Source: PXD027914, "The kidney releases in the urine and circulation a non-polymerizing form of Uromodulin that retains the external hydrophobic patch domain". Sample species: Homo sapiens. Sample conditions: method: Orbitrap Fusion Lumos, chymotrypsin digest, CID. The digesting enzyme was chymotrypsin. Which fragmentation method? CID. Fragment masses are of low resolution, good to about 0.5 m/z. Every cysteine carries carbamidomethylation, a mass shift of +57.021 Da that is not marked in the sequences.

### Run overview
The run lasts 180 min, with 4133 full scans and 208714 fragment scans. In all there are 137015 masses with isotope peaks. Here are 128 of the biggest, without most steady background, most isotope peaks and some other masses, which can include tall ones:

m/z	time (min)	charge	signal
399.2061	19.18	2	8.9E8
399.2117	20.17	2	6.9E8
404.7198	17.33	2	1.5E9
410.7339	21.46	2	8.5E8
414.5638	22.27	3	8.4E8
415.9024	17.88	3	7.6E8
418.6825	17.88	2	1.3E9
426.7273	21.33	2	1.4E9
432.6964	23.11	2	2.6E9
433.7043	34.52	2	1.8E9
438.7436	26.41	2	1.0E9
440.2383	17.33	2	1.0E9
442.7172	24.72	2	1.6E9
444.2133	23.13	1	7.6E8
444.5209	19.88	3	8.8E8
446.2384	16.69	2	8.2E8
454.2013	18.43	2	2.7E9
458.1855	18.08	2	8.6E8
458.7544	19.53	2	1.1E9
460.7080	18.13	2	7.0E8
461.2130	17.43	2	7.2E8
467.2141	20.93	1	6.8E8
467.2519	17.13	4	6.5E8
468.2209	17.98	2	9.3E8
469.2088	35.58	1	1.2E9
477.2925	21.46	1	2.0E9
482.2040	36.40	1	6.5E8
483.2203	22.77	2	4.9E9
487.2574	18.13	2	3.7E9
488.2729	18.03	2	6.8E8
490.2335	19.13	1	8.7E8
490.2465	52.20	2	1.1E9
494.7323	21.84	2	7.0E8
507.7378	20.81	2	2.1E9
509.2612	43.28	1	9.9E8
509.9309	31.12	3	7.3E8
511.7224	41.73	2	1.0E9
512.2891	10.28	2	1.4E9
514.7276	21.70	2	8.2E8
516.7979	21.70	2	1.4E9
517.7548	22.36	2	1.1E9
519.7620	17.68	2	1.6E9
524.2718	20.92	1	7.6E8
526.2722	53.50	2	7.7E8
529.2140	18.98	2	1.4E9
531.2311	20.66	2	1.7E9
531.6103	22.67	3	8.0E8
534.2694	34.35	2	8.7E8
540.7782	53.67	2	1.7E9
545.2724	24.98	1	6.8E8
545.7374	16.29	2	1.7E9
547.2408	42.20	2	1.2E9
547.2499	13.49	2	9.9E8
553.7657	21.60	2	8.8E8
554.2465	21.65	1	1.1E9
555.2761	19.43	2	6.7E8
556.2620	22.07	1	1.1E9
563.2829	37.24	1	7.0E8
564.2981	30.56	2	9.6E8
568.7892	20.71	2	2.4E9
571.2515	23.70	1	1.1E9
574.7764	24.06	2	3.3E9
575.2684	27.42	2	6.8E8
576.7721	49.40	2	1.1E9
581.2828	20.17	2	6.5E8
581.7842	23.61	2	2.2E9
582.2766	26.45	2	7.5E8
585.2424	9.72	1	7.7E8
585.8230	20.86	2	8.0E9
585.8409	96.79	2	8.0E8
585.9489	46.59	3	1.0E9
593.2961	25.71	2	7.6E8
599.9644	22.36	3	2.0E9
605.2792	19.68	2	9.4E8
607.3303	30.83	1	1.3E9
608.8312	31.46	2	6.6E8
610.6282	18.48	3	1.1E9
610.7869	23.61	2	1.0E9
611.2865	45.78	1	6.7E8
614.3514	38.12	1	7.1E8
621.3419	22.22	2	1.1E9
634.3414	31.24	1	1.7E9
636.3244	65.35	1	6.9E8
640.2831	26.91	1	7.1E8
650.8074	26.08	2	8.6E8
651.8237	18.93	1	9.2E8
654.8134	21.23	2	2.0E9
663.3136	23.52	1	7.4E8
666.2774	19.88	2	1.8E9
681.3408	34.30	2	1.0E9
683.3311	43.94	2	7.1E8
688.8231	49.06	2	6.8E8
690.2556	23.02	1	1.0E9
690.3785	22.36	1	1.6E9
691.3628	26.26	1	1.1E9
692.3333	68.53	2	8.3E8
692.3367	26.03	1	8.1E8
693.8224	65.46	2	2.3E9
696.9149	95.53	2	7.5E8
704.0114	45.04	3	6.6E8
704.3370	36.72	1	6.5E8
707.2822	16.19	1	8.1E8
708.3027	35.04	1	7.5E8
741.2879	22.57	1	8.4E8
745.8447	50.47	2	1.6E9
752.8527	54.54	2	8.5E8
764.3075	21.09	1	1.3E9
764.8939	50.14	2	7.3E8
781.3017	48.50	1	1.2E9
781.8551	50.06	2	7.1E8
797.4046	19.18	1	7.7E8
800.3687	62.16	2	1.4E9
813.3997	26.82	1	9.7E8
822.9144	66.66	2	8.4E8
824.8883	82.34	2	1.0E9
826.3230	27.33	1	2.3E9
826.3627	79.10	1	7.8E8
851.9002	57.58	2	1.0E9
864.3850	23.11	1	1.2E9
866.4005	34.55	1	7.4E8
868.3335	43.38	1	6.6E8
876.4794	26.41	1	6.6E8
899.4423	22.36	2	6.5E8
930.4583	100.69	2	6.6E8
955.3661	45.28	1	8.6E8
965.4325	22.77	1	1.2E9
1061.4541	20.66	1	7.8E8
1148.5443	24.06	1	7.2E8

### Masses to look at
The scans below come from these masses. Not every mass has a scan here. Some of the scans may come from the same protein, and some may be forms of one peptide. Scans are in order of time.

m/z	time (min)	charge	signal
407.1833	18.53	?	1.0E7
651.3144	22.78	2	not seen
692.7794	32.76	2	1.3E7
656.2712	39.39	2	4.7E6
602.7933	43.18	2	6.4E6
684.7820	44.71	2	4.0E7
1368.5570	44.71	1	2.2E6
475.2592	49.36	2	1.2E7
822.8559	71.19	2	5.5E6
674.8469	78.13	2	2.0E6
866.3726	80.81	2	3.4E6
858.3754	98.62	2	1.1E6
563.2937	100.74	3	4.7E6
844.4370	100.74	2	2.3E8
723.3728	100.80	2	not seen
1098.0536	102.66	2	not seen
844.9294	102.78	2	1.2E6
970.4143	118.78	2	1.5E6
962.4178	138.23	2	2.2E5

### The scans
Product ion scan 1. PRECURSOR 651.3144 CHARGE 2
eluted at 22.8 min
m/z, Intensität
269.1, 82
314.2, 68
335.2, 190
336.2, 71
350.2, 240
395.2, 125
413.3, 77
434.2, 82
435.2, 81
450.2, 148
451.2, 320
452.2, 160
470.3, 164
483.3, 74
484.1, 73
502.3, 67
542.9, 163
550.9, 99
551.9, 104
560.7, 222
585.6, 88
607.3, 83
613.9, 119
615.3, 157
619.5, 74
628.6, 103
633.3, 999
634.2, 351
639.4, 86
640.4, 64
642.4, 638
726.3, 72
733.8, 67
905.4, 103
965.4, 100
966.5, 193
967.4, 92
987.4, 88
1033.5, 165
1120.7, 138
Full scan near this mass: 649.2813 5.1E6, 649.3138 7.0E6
Matched peaks:
y_2	269.1
y_8^2	451.2
y_5	639.4
prec-H2O^2	642.4
y_6	726.3
b_10	905.4
y_9	987.4
b_11	1033.5
b_12	1120.7
Top candidate: ATAASSSSLEKSY
Certainty: 0.99
From: Actin, cytoplasmic 2 (ACTG1, P63261) (or a close relative)

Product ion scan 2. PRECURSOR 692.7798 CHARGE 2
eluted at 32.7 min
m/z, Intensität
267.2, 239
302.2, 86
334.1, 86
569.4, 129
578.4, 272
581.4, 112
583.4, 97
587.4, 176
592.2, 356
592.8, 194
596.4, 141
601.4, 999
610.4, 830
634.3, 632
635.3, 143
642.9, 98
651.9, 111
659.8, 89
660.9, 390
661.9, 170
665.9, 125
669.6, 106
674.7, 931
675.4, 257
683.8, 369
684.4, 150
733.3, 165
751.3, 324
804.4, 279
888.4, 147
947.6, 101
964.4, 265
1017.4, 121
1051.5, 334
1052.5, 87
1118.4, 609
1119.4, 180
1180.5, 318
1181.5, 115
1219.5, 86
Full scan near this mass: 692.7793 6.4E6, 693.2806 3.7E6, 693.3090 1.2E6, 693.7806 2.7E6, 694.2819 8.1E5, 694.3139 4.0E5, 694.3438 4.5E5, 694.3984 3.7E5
Matched peaks:
y_2	267.2
b_3	334.1
b_11^2	610.4
y_5	634.3
y_5 isotope	635.3
prec-H2O^2	683.8
b_7-H2O	733.3
b_7	751.3
y_7	804.4
b_8	888.4
y_8	964.4
b_9	1017.4
y_9	1051.5
y_9 isotope	1052.5
b_10	1118.4
b_10 isotope	1119.4
y_10	1180.5
y_10 isotope	1181.5
b_11	1219.5
Top candidate: GM[Oxidation]ESCGIHETTF
Certainty: 0.99
From: Actin, cytoplasmic 2 (ACTG1, P63261) (or a close relative)

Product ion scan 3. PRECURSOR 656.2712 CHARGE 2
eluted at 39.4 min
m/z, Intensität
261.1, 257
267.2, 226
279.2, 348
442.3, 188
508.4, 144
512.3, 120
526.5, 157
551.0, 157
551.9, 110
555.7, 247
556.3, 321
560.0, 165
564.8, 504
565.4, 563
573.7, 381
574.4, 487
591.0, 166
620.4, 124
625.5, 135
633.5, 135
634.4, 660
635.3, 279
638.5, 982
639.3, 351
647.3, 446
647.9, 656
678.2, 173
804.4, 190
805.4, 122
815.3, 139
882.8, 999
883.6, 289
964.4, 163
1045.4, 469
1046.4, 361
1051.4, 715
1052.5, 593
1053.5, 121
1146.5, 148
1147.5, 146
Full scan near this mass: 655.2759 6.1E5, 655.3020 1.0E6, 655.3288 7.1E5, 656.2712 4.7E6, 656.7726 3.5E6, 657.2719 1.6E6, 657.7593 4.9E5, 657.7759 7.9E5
Compared with scan 2, this peptide measures about 73.02 Da lighter. Shared peaks include scan 2's y_2, y_5, y_7, y_8 and y_9. Shifted by that mass: scan 2's b_3 to 261.1 (b_2 here), b_7 to 678.2 (b_6 here), b_8 to 815.3 (b_7 here), b_10 to 1045.4 (b_9 here), b_11 to 1146.5 (b_10 here).
Matched peaks:
b_2	261.1
y_2	267.2
y_9^2	526.5
b_10^2	573.7
y_10^2	591.0
y_5	634.4
y_5 isotope	635.3
prec-H2O^2	647.3
b_6	678.2
y_7	804.4
y_7 isotope	805.4
b_7	815.3
y_8	964.4
b_9	1045.4
b_9 isotope	1046.4
y_9	1051.4
y_9 isotope	1052.5
b_10	1146.5
Top candidate: MESCGIHETTF
Certainty: 0.99
From: Actin, cytoplasmic 2 (ACTG1, P63261) (or a close relative)

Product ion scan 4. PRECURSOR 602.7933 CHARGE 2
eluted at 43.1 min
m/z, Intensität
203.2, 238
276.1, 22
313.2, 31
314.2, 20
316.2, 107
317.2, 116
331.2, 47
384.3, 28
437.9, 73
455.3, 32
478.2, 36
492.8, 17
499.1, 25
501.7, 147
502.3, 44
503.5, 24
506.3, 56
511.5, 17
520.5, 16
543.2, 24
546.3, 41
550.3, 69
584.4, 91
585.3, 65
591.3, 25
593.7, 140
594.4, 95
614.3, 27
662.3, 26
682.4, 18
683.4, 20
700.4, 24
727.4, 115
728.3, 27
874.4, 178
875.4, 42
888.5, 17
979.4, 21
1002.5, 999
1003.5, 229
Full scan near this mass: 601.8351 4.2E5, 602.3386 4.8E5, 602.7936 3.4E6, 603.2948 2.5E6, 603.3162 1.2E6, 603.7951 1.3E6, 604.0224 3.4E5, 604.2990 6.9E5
Matched peaks:
y_2	203.2
y_3-H2O	313.2
b_2	317.2
y_3	331.2
y_4	478.2
b_8^2	501.7
b_4	543.2
b_9^2	550.3
y_5	591.3
prec-H2O^2	593.7
b_5	614.3
y_6	662.3
b_6	727.4
b_6 isotope	728.3
b_7	874.4
b_7 isotope	875.4
y_8	888.5
b_8	1002.5
b_8 isotope	1003.5
Top candidate: RCPEALFQPS
Certainty: 0.50
Alternatives: RCPEAIFQPS (prob. 0.50)
I/L variants: identical fragment masses.
From: Actin, cytoplasmic 2 (ACTG1, P63261) (or a close relative)

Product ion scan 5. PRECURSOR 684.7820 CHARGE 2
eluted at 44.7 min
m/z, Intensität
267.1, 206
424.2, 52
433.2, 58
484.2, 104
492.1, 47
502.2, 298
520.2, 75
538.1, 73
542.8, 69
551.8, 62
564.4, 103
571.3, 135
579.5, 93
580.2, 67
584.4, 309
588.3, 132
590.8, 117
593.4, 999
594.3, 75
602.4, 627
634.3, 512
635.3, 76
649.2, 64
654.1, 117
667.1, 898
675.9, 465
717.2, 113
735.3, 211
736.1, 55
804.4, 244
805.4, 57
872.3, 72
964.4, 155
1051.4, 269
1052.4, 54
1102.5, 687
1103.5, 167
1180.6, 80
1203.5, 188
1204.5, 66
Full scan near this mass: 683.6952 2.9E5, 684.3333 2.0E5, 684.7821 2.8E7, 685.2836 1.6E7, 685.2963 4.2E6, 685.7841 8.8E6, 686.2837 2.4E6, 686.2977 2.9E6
Against scan 2, this peptide measures about 16.00 Da lighter. Recurring here: that scan's y_2, y_5, y_7, y_8, y_9 and y_10. Moved by the same mass, divided by the ion's charge: that scan's b_7 to 735.3, b_8 to 872.3, b_10 to 1102.5, b_11 to 1203.5, b_11^2 to 602.4.
Matched peaks:
y_2	267.1
b_10^2	551.8
y_10^2	590.8
b_11-H2O^2	593.4
b_11^2	602.4
y_5	634.3
y_5 isotope	635.3
prec-H2O^2	675.9
b_7-H2O	717.2
b_7	735.3
b_7 isotope	736.1
y_7	804.4
y_7 isotope	805.4
b_8	872.3
y_8	964.4
y_9	1051.4
y_9 isotope	1052.4
b_10	1102.5
b_10 isotope	1103.5
y_10	1180.6
b_11	1203.5
b_11 isotope	1204.5
Top candidate: GMESCGIHETTF
Certainty: 0.99
From: Actin, cytoplasmic 2 (ACTG1, P63261) (or a close relative)

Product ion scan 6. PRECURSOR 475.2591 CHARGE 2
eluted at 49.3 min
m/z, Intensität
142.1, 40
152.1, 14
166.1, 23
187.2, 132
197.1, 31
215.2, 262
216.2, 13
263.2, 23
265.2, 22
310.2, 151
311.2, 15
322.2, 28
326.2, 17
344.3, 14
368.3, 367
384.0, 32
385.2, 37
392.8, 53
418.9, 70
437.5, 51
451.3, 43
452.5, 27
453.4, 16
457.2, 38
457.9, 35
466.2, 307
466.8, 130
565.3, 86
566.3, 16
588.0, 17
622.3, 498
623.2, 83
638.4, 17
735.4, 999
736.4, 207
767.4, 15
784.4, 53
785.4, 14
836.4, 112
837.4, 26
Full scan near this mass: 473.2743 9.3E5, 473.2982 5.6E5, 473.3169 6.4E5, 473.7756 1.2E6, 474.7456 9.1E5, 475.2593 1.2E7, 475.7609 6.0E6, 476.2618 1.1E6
Matched peaks:
y_1	166.1
a_2	187.2
b_2-H2O	197.1
b_2	215.2
b_3-H2O	310.2
y_2	322.2
y_6^2	368.3
b_4	385.2
b_7^2	392.8
y_7^2	418.9
y_3	451.3
prec-H2O^2	466.2
y_4	565.3
y_4 isotope	566.3
y_5	622.3
y_5 isotope	623.2
y_6	735.4
y_6 isotope	736.4
b_7-NH3	767.4
b_7	784.4
b_7 isotope	785.4
y_7	836.4
y_7 isotope	837.4
Top candidate: ITIGNERF
Certainty: 0.99
From: Actin, cytoplasmic 2 (ACTG1, P63261) (or a close relative)

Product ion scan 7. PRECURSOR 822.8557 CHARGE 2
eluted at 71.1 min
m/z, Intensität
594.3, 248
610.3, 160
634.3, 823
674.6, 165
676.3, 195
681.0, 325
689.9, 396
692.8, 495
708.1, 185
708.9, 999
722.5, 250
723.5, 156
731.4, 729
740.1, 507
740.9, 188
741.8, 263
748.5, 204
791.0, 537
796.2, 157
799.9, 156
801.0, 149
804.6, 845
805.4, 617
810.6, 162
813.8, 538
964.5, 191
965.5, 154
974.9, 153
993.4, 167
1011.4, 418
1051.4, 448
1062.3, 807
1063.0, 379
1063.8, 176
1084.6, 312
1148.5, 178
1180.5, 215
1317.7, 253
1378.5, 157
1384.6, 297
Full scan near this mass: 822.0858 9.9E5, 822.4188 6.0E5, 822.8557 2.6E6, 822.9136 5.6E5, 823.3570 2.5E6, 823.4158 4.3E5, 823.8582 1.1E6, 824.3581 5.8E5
Compared with scan 2, the neutral mass is about 260.15 Da heavier. The peaks in common include scan 2's y_5, y_7, y_8, y_9 and y_10. Shifted by that mass: scan 2's b_3 to 594.3 (b_5 here), b_7 to 1011.4 (b_9 here), b_8 to 1148.5 (b_10 here), b_10 to 1378.5 (b_12 here).
Matched peaks:
b_5	594.3
y_5	634.3
b_12^2	689.9
y_12^2	692.8
y_7	804.6
prec-H2O^2	813.8
y_8	964.5
b_9-H2O	993.4
b_9	1011.4
y_9	1051.4
b_10	1148.5
y_10	1180.5
b_12	1378.5
y_12	1384.6
Top candidate: FLGM[Oxidation]ESCGIHETTF
Certainty: 0.99
From: Actin, cytoplasmic 2 (ACTG1, P63261) (or a close relative)

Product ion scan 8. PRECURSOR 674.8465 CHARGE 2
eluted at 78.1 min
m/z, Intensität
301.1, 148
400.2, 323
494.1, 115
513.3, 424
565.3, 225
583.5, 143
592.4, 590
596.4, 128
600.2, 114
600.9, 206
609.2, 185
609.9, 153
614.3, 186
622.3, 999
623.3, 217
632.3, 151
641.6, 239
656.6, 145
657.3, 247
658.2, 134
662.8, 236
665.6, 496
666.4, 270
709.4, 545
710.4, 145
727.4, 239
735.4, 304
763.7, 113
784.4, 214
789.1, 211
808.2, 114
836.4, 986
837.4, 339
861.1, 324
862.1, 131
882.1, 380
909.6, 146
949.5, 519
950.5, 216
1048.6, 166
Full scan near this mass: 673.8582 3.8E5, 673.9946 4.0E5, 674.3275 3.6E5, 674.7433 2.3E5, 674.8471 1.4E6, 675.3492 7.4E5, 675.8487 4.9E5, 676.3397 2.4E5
Against scan 6, the neutral mass is about 399.17 Da heavier. Shared peaks include that scan's y_4, y_5, y_6 and y_7. Shifted by that mass, divided by the ion's charge: that scan's b_2 to 614.3 (b_6 here), b_4 to 784.4 (b_8 here), b_7^2 to 592.4 (b_11^2 here).
Matched peaks:
b_3	301.1
b_4	400.2
b_5	513.3
y_4	565.3
b_11^2	592.4
b_6-H2O	596.4
b_6	614.3
y_5	622.3
y_5 isotope	623.3
prec-H2O^2	665.6
b_7-H2O	709.4
b_7	727.4
y_6	735.4
b_8	784.4
y_7	836.4
y_7 isotope	837.4
y_8	949.5
y_8 isotope	950.5
y_9	1048.6
Top candidate: DGQVITIGNERF
Certainty: 0.99
From: Actin, cytoplasmic 2 (ACTG1, P63261) (or a close relative)

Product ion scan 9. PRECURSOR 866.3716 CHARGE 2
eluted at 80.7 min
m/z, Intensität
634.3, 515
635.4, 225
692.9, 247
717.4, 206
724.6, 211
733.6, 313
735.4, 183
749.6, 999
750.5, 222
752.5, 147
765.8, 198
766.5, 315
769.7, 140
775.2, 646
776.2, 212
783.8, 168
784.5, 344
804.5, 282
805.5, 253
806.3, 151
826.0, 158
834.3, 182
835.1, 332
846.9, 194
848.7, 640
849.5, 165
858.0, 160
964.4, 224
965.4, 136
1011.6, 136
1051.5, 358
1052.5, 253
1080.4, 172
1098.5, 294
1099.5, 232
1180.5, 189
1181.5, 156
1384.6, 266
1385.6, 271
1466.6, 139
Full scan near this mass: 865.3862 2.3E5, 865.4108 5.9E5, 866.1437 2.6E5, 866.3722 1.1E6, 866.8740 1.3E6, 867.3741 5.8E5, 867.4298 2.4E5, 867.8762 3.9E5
Relative to scan 7, the neutral mass is about 87.03 Da heavier. The peaks in common include that scan's y_5, y_7, y_8, y_9, y_10, y_12 and y_12^2. Shifted by that mass, divided by the ion's charge: that scan's b_9 to 1098.5 (b_10 here), b_12^2 to 733.6 (b_13^2 here).
Matched peaks:
y_5	634.3
y_5 isotope	635.4
y_12^2	692.9
b_13^2	733.6
y_13^2	749.6
y_7	804.5
y_8	964.4
y_8 isotope	965.4
y_9	1051.5
y_9 isotope	1052.5
b_10-H2O	1080.4
b_10	1098.5
b_10 isotope	1099.5
y_10	1180.5
y_10 isotope	1181.5
y_12	1384.6
y_12 isotope	1385.6
Top candidate: SFLGM[Oxidation]ESCGIHETTF
Certainty: 0.99
From: Actin, cytoplasmic 2 (ACTG1, P63261) (or a close relative)

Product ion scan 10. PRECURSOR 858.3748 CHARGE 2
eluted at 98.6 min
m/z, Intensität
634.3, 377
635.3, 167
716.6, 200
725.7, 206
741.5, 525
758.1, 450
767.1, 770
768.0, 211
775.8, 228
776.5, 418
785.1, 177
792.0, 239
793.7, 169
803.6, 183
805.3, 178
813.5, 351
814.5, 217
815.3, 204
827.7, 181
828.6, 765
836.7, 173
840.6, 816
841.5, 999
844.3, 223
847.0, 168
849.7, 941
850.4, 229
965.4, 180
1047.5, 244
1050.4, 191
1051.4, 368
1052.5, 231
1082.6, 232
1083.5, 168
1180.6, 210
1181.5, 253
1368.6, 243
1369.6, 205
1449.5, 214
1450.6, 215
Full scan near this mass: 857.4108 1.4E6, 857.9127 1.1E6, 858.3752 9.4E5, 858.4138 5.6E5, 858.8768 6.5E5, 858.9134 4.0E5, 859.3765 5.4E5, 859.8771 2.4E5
Against scan 9, the neutral mass is about 15.99 Da lighter. Shared peaks include that scan's y_5, y_9 and y_10. Shifted by that mass, divided by the ion's charge: that scan's b_10 to 1082.6, y_12 to 1368.6, y_13^2 to 741.5.
Matched peaks:
y_5	634.3
y_5 isotope	635.3
y_13^2	741.5
prec-H2O^2	849.7
y_9	1051.4
y_9 isotope	1052.5
b_10	1082.6
b_10 isotope	1083.5
y_10	1180.6
y_12	1368.6
y_12 isotope	1369.6
b_13	1449.5
b_13 isotope	1450.6
Top candidate: SFLGMESCGIHETTF
Certainty: 0.99
From: Actin, cytoplasmic 2 (ACTG1, P63261) (or a close relative)

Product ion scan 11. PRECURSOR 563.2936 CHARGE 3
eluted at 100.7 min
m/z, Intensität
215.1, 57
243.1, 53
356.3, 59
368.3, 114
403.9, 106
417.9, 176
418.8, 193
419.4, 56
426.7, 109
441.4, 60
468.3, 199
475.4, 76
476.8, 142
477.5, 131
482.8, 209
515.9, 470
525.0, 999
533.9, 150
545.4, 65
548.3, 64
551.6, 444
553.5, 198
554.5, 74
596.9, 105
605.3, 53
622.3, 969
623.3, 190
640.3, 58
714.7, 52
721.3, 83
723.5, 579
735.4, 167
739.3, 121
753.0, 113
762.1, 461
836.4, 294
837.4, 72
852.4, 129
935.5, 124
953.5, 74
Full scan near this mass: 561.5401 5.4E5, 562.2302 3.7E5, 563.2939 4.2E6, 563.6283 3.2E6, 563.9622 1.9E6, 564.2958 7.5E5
Relative to scan 8, this peptide measures about 339.18 Da heavier. The peaks in common include scan 8's y_5, y_6 and y_7. Moved by the same mass, divided by the ion's charge: that scan's b_3 to 640.3 (b_6 here), b_4 to 739.3 (b_7 here), b_5 to 852.4 (b_8 here), b_6 to 953.5 (b_9 here), b_11^2 to 762.1 (b_14^2 here).
Matched peaks:
a_2	215.1
b_2	243.1
y_6^2	368.3
b_8-H2O^2	417.9
y_7^2	418.8
b_8^2	426.7
b_9-H2O^2	468.3
y_8^2	475.4
b_9^2	477.5
y_9-H2O^2	515.9
y_9^2	525.0
b_10^2	533.9
y_4-NH3	548.3
b_11-H2O^2	553.5
y_5-NH3	605.3
y_5	622.3
b_6	640.3
b_7-H2O	721.3
y_13^2	723.5
y_6	735.4
b_7	739.3
b_14-H2O^2	753.0
b_14^2	762.1
y_7	836.4
y_7 isotope	837.4
b_8	852.4
b_9-H2O	935.5
b_9	953.5
Top candidate: ELPDGQVITIGNERF
Certainty: 0.99
From: Actin, cytoplasmic 2 (ACTG1, P63261) (or a close relative)

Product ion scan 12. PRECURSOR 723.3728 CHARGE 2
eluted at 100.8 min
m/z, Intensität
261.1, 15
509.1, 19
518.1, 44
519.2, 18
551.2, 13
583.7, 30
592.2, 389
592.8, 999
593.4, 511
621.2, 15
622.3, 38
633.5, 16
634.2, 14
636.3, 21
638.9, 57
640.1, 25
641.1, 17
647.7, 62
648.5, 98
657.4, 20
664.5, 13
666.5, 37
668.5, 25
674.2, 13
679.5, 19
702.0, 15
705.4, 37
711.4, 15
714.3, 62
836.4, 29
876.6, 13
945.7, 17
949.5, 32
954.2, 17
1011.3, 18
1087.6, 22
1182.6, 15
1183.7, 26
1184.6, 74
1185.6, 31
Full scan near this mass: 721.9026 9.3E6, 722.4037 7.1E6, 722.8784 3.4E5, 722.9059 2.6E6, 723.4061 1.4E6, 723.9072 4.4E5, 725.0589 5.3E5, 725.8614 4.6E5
Matched peaks:
y_10^2	592.8
b_5-H2O	622.3
y_11^2	666.5
prec-H2O^2	714.3
y_10	1184.6
Top candidate: NFHKLENKSSIE
Certainty: 0.80
Alternatives: other (prob. 0.20)

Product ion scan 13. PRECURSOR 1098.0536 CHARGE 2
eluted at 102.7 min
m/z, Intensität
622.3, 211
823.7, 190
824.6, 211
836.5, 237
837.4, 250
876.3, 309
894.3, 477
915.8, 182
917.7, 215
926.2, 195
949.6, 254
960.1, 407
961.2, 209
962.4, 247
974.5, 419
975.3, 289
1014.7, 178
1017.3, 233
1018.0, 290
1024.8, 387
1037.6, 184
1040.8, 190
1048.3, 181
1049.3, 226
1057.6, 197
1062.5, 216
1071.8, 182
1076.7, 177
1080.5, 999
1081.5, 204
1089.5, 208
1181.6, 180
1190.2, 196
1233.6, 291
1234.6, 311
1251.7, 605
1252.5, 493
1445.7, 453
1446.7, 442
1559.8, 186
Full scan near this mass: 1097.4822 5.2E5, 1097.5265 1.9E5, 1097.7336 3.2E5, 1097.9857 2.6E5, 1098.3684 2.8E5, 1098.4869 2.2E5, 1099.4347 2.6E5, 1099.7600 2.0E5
Against scan 8, this peptide measures about 846.41 Da heavier. Recurring here: that scan's y_5, y_7 and y_8.
Matched peaks:
y_5	622.3
y_7	836.5
y_16^2	926.2
y_8	949.6
b_8	962.4
y_11	1233.6
y_13	1445.7
y_13 isotope	1446.7
Top candidate: EKSYELPDGQVITIGNERF
Certainty: 0.90
From: Actin, cytoplasmic 2 (ACTG1, P63261) (or a close relative)

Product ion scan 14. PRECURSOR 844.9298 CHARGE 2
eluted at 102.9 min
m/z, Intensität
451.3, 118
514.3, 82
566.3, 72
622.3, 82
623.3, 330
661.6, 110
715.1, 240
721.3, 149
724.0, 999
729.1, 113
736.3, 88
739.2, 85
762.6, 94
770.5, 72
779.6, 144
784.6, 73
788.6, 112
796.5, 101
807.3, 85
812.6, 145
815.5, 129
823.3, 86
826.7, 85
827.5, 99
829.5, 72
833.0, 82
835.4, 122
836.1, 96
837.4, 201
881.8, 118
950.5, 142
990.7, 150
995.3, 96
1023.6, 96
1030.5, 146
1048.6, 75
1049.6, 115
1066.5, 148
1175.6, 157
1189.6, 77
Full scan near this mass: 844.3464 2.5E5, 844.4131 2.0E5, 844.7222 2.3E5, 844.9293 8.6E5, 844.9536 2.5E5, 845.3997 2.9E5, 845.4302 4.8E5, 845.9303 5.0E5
Against scan 11, the neutral mass is about 0.99 Da heavier. Shared peaks include that scan's b_7, b_14^2 and y_13^2.
Matched peaks:
y_3	451.3
y_4	566.3
b_6-H2O	622.3
y_5	623.3
b_7-H2O	721.3
y_13^2	724.0
y_6	736.3
b_7	739.2
b_14^2	762.6
b_8-NH3	835.4
prec-H2O^2	836.1
y_7	837.4
y_8	950.5
b_10-H2O	1048.6
y_9	1049.6
b_10	1066.5
Top candidate: ELPDGQVITIGN[Deamidated]ERF
Certainty: 0.98
From: Actin, cytoplasmic 2 (ACTG1, P63261) (or a close relative)

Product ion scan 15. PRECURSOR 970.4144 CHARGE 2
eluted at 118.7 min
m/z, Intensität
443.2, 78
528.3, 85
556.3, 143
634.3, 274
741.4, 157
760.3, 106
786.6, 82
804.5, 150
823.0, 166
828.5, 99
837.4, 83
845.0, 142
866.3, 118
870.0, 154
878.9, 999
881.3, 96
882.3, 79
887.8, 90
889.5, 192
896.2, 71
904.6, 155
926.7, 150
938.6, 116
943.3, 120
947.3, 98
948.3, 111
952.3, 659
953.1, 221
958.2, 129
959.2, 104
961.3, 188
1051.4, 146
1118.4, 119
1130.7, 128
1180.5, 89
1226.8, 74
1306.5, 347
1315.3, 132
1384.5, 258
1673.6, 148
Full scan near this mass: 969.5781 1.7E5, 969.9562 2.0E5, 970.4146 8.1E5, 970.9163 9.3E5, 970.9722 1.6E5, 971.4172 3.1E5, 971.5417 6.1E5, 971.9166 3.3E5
Against scan 9, the neutral mass is about 208.09 Da heavier. Recurring here: that scan's y_5, y_7, y_9, y_10 and y_12. Moved by the same mass, divided by the ion's charge: scan 9's b_10 to 1306.5 (b_12 here), b_13^2 to 837.4 (b_15^2 here).
Matched peaks:
b_4	443.2
a_5	528.3
b_5	556.3
y_5	634.3
b_7	760.3
y_7	804.5
y_14^2	823.0
b_15^2	837.4
y_15^2	866.3
b_16-H2O^2	878.9
b_8	889.5
prec-H2O^2	961.3
y_9	1051.4
b_10-H2O	1118.4
y_10	1180.5
b_12	1306.5
y_12	1384.5
b_15	1673.6
Top candidate: [Gln->pyro-Glu]-QPSFLGM[Oxidation]ESCGIHETTF
Certainty: 0.99
From: Actin, cytoplasmic 2 (ACTG1, P63261) (or a close relative)

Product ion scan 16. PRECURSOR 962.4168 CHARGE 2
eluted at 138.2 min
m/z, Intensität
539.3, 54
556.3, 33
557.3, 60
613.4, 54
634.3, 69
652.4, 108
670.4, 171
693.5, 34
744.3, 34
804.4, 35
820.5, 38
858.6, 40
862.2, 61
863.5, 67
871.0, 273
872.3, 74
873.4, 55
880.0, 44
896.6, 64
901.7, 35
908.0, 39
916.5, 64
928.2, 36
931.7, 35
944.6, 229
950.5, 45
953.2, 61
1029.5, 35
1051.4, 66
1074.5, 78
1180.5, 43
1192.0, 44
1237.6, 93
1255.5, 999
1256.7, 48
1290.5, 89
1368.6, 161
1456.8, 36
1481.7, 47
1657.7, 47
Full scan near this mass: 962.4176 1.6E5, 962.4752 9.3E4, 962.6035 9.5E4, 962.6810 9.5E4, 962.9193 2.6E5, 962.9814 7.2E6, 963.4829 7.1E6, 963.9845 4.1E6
Relative to scan 15, the neutral mass is about 16.00 Da lighter. The peaks in common include that scan's b_5, y_5, y_7, y_9 and y_10. Shifted by that mass, divided by the ion's charge: that scan's b_7 to 744.3, b_12 to 1290.5, b_15 to 1657.7, y_12 to 1368.6, y_15^2 to 858.6.
Matched peaks:
b_5-NH3	539.3
b_5	556.3
b_6	613.4
y_5	634.3
b_7	744.3
y_7	804.4
y_15^2	858.6
b_16-H2O^2	871.0
y_9	1051.4
y_10	1180.5
b_12	1290.5
y_12	1368.6
y_13	1481.7
b_15	1657.7
Top candidate: [Gln->pyro-Glu]-QPSFLGMESCGIHETTF
Certainty: 0.99
From: Actin, cytoplasmic 2 (ACTG1, P63261) (or a close relative)

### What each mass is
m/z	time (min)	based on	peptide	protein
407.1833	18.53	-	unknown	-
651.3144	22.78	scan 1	ATAASSSSLEKSY	ACTG1 (or a close relative)
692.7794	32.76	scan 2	GM[Oxidation]ESCGIHETTF	ACTG1 (or a close relative)
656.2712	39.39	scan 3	MESCGIHETTF	ACTG1 (or a close relative)
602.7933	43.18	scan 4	RCPEALFQPS (I or L uncertain)	ACTG1 (or a close relative)
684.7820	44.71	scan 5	GMESCGIHETTF	ACTG1 (or a close relative)
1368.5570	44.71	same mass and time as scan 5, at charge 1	GMESCGIHETTF	ACTG1 (or a close relative)
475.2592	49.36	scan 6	ITIGNERF	ACTG1 (or a close relative)
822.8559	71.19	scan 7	FLGM[Oxidation]ESCGIHETTF	ACTG1 (or a close relative)
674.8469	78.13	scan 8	DGQVITIGNERF	ACTG1 (or a close relative)
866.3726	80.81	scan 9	SFLGM[Oxidation]ESCGIHETTF	ACTG1 (or a close relative)
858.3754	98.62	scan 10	SFLGMESCGIHETTF	ACTG1 (or a close relative)
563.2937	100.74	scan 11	ELPDGQVITIGNERF	ACTG1 (or a close relative)
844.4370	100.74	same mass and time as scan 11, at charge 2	ELPDGQVITIGNERF	ACTG1 (or a close relative)
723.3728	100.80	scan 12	NFHKLENKSSIE (uncertain)	-
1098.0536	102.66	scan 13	EKSYELPDGQVITIGNERF	ACTG1 (or a close relative)
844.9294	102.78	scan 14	ELPDGQVITIGN[Deamidated]ERF	ACTG1 (or a close relative)
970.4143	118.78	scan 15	[Gln->pyro-Glu]-QPSFLGM[Oxidation]ESCGIHETTF	ACTG1 (or a close relative)
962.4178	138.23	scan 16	[Gln->pyro-Glu]-QPSFLGMESCGIHETTF	ACTG1 (or a close relative)

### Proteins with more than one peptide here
- Scans 1, 2, 3, 4, 5, 6, 7, 8, 9, 10, 11, 13, 14, 15 and 16: 11 peptides of Actin, cytoplasmic 2 (ACTG1, P63261). These scans cover residues 228-279 of its 375 residues. Each could also come from a close relative.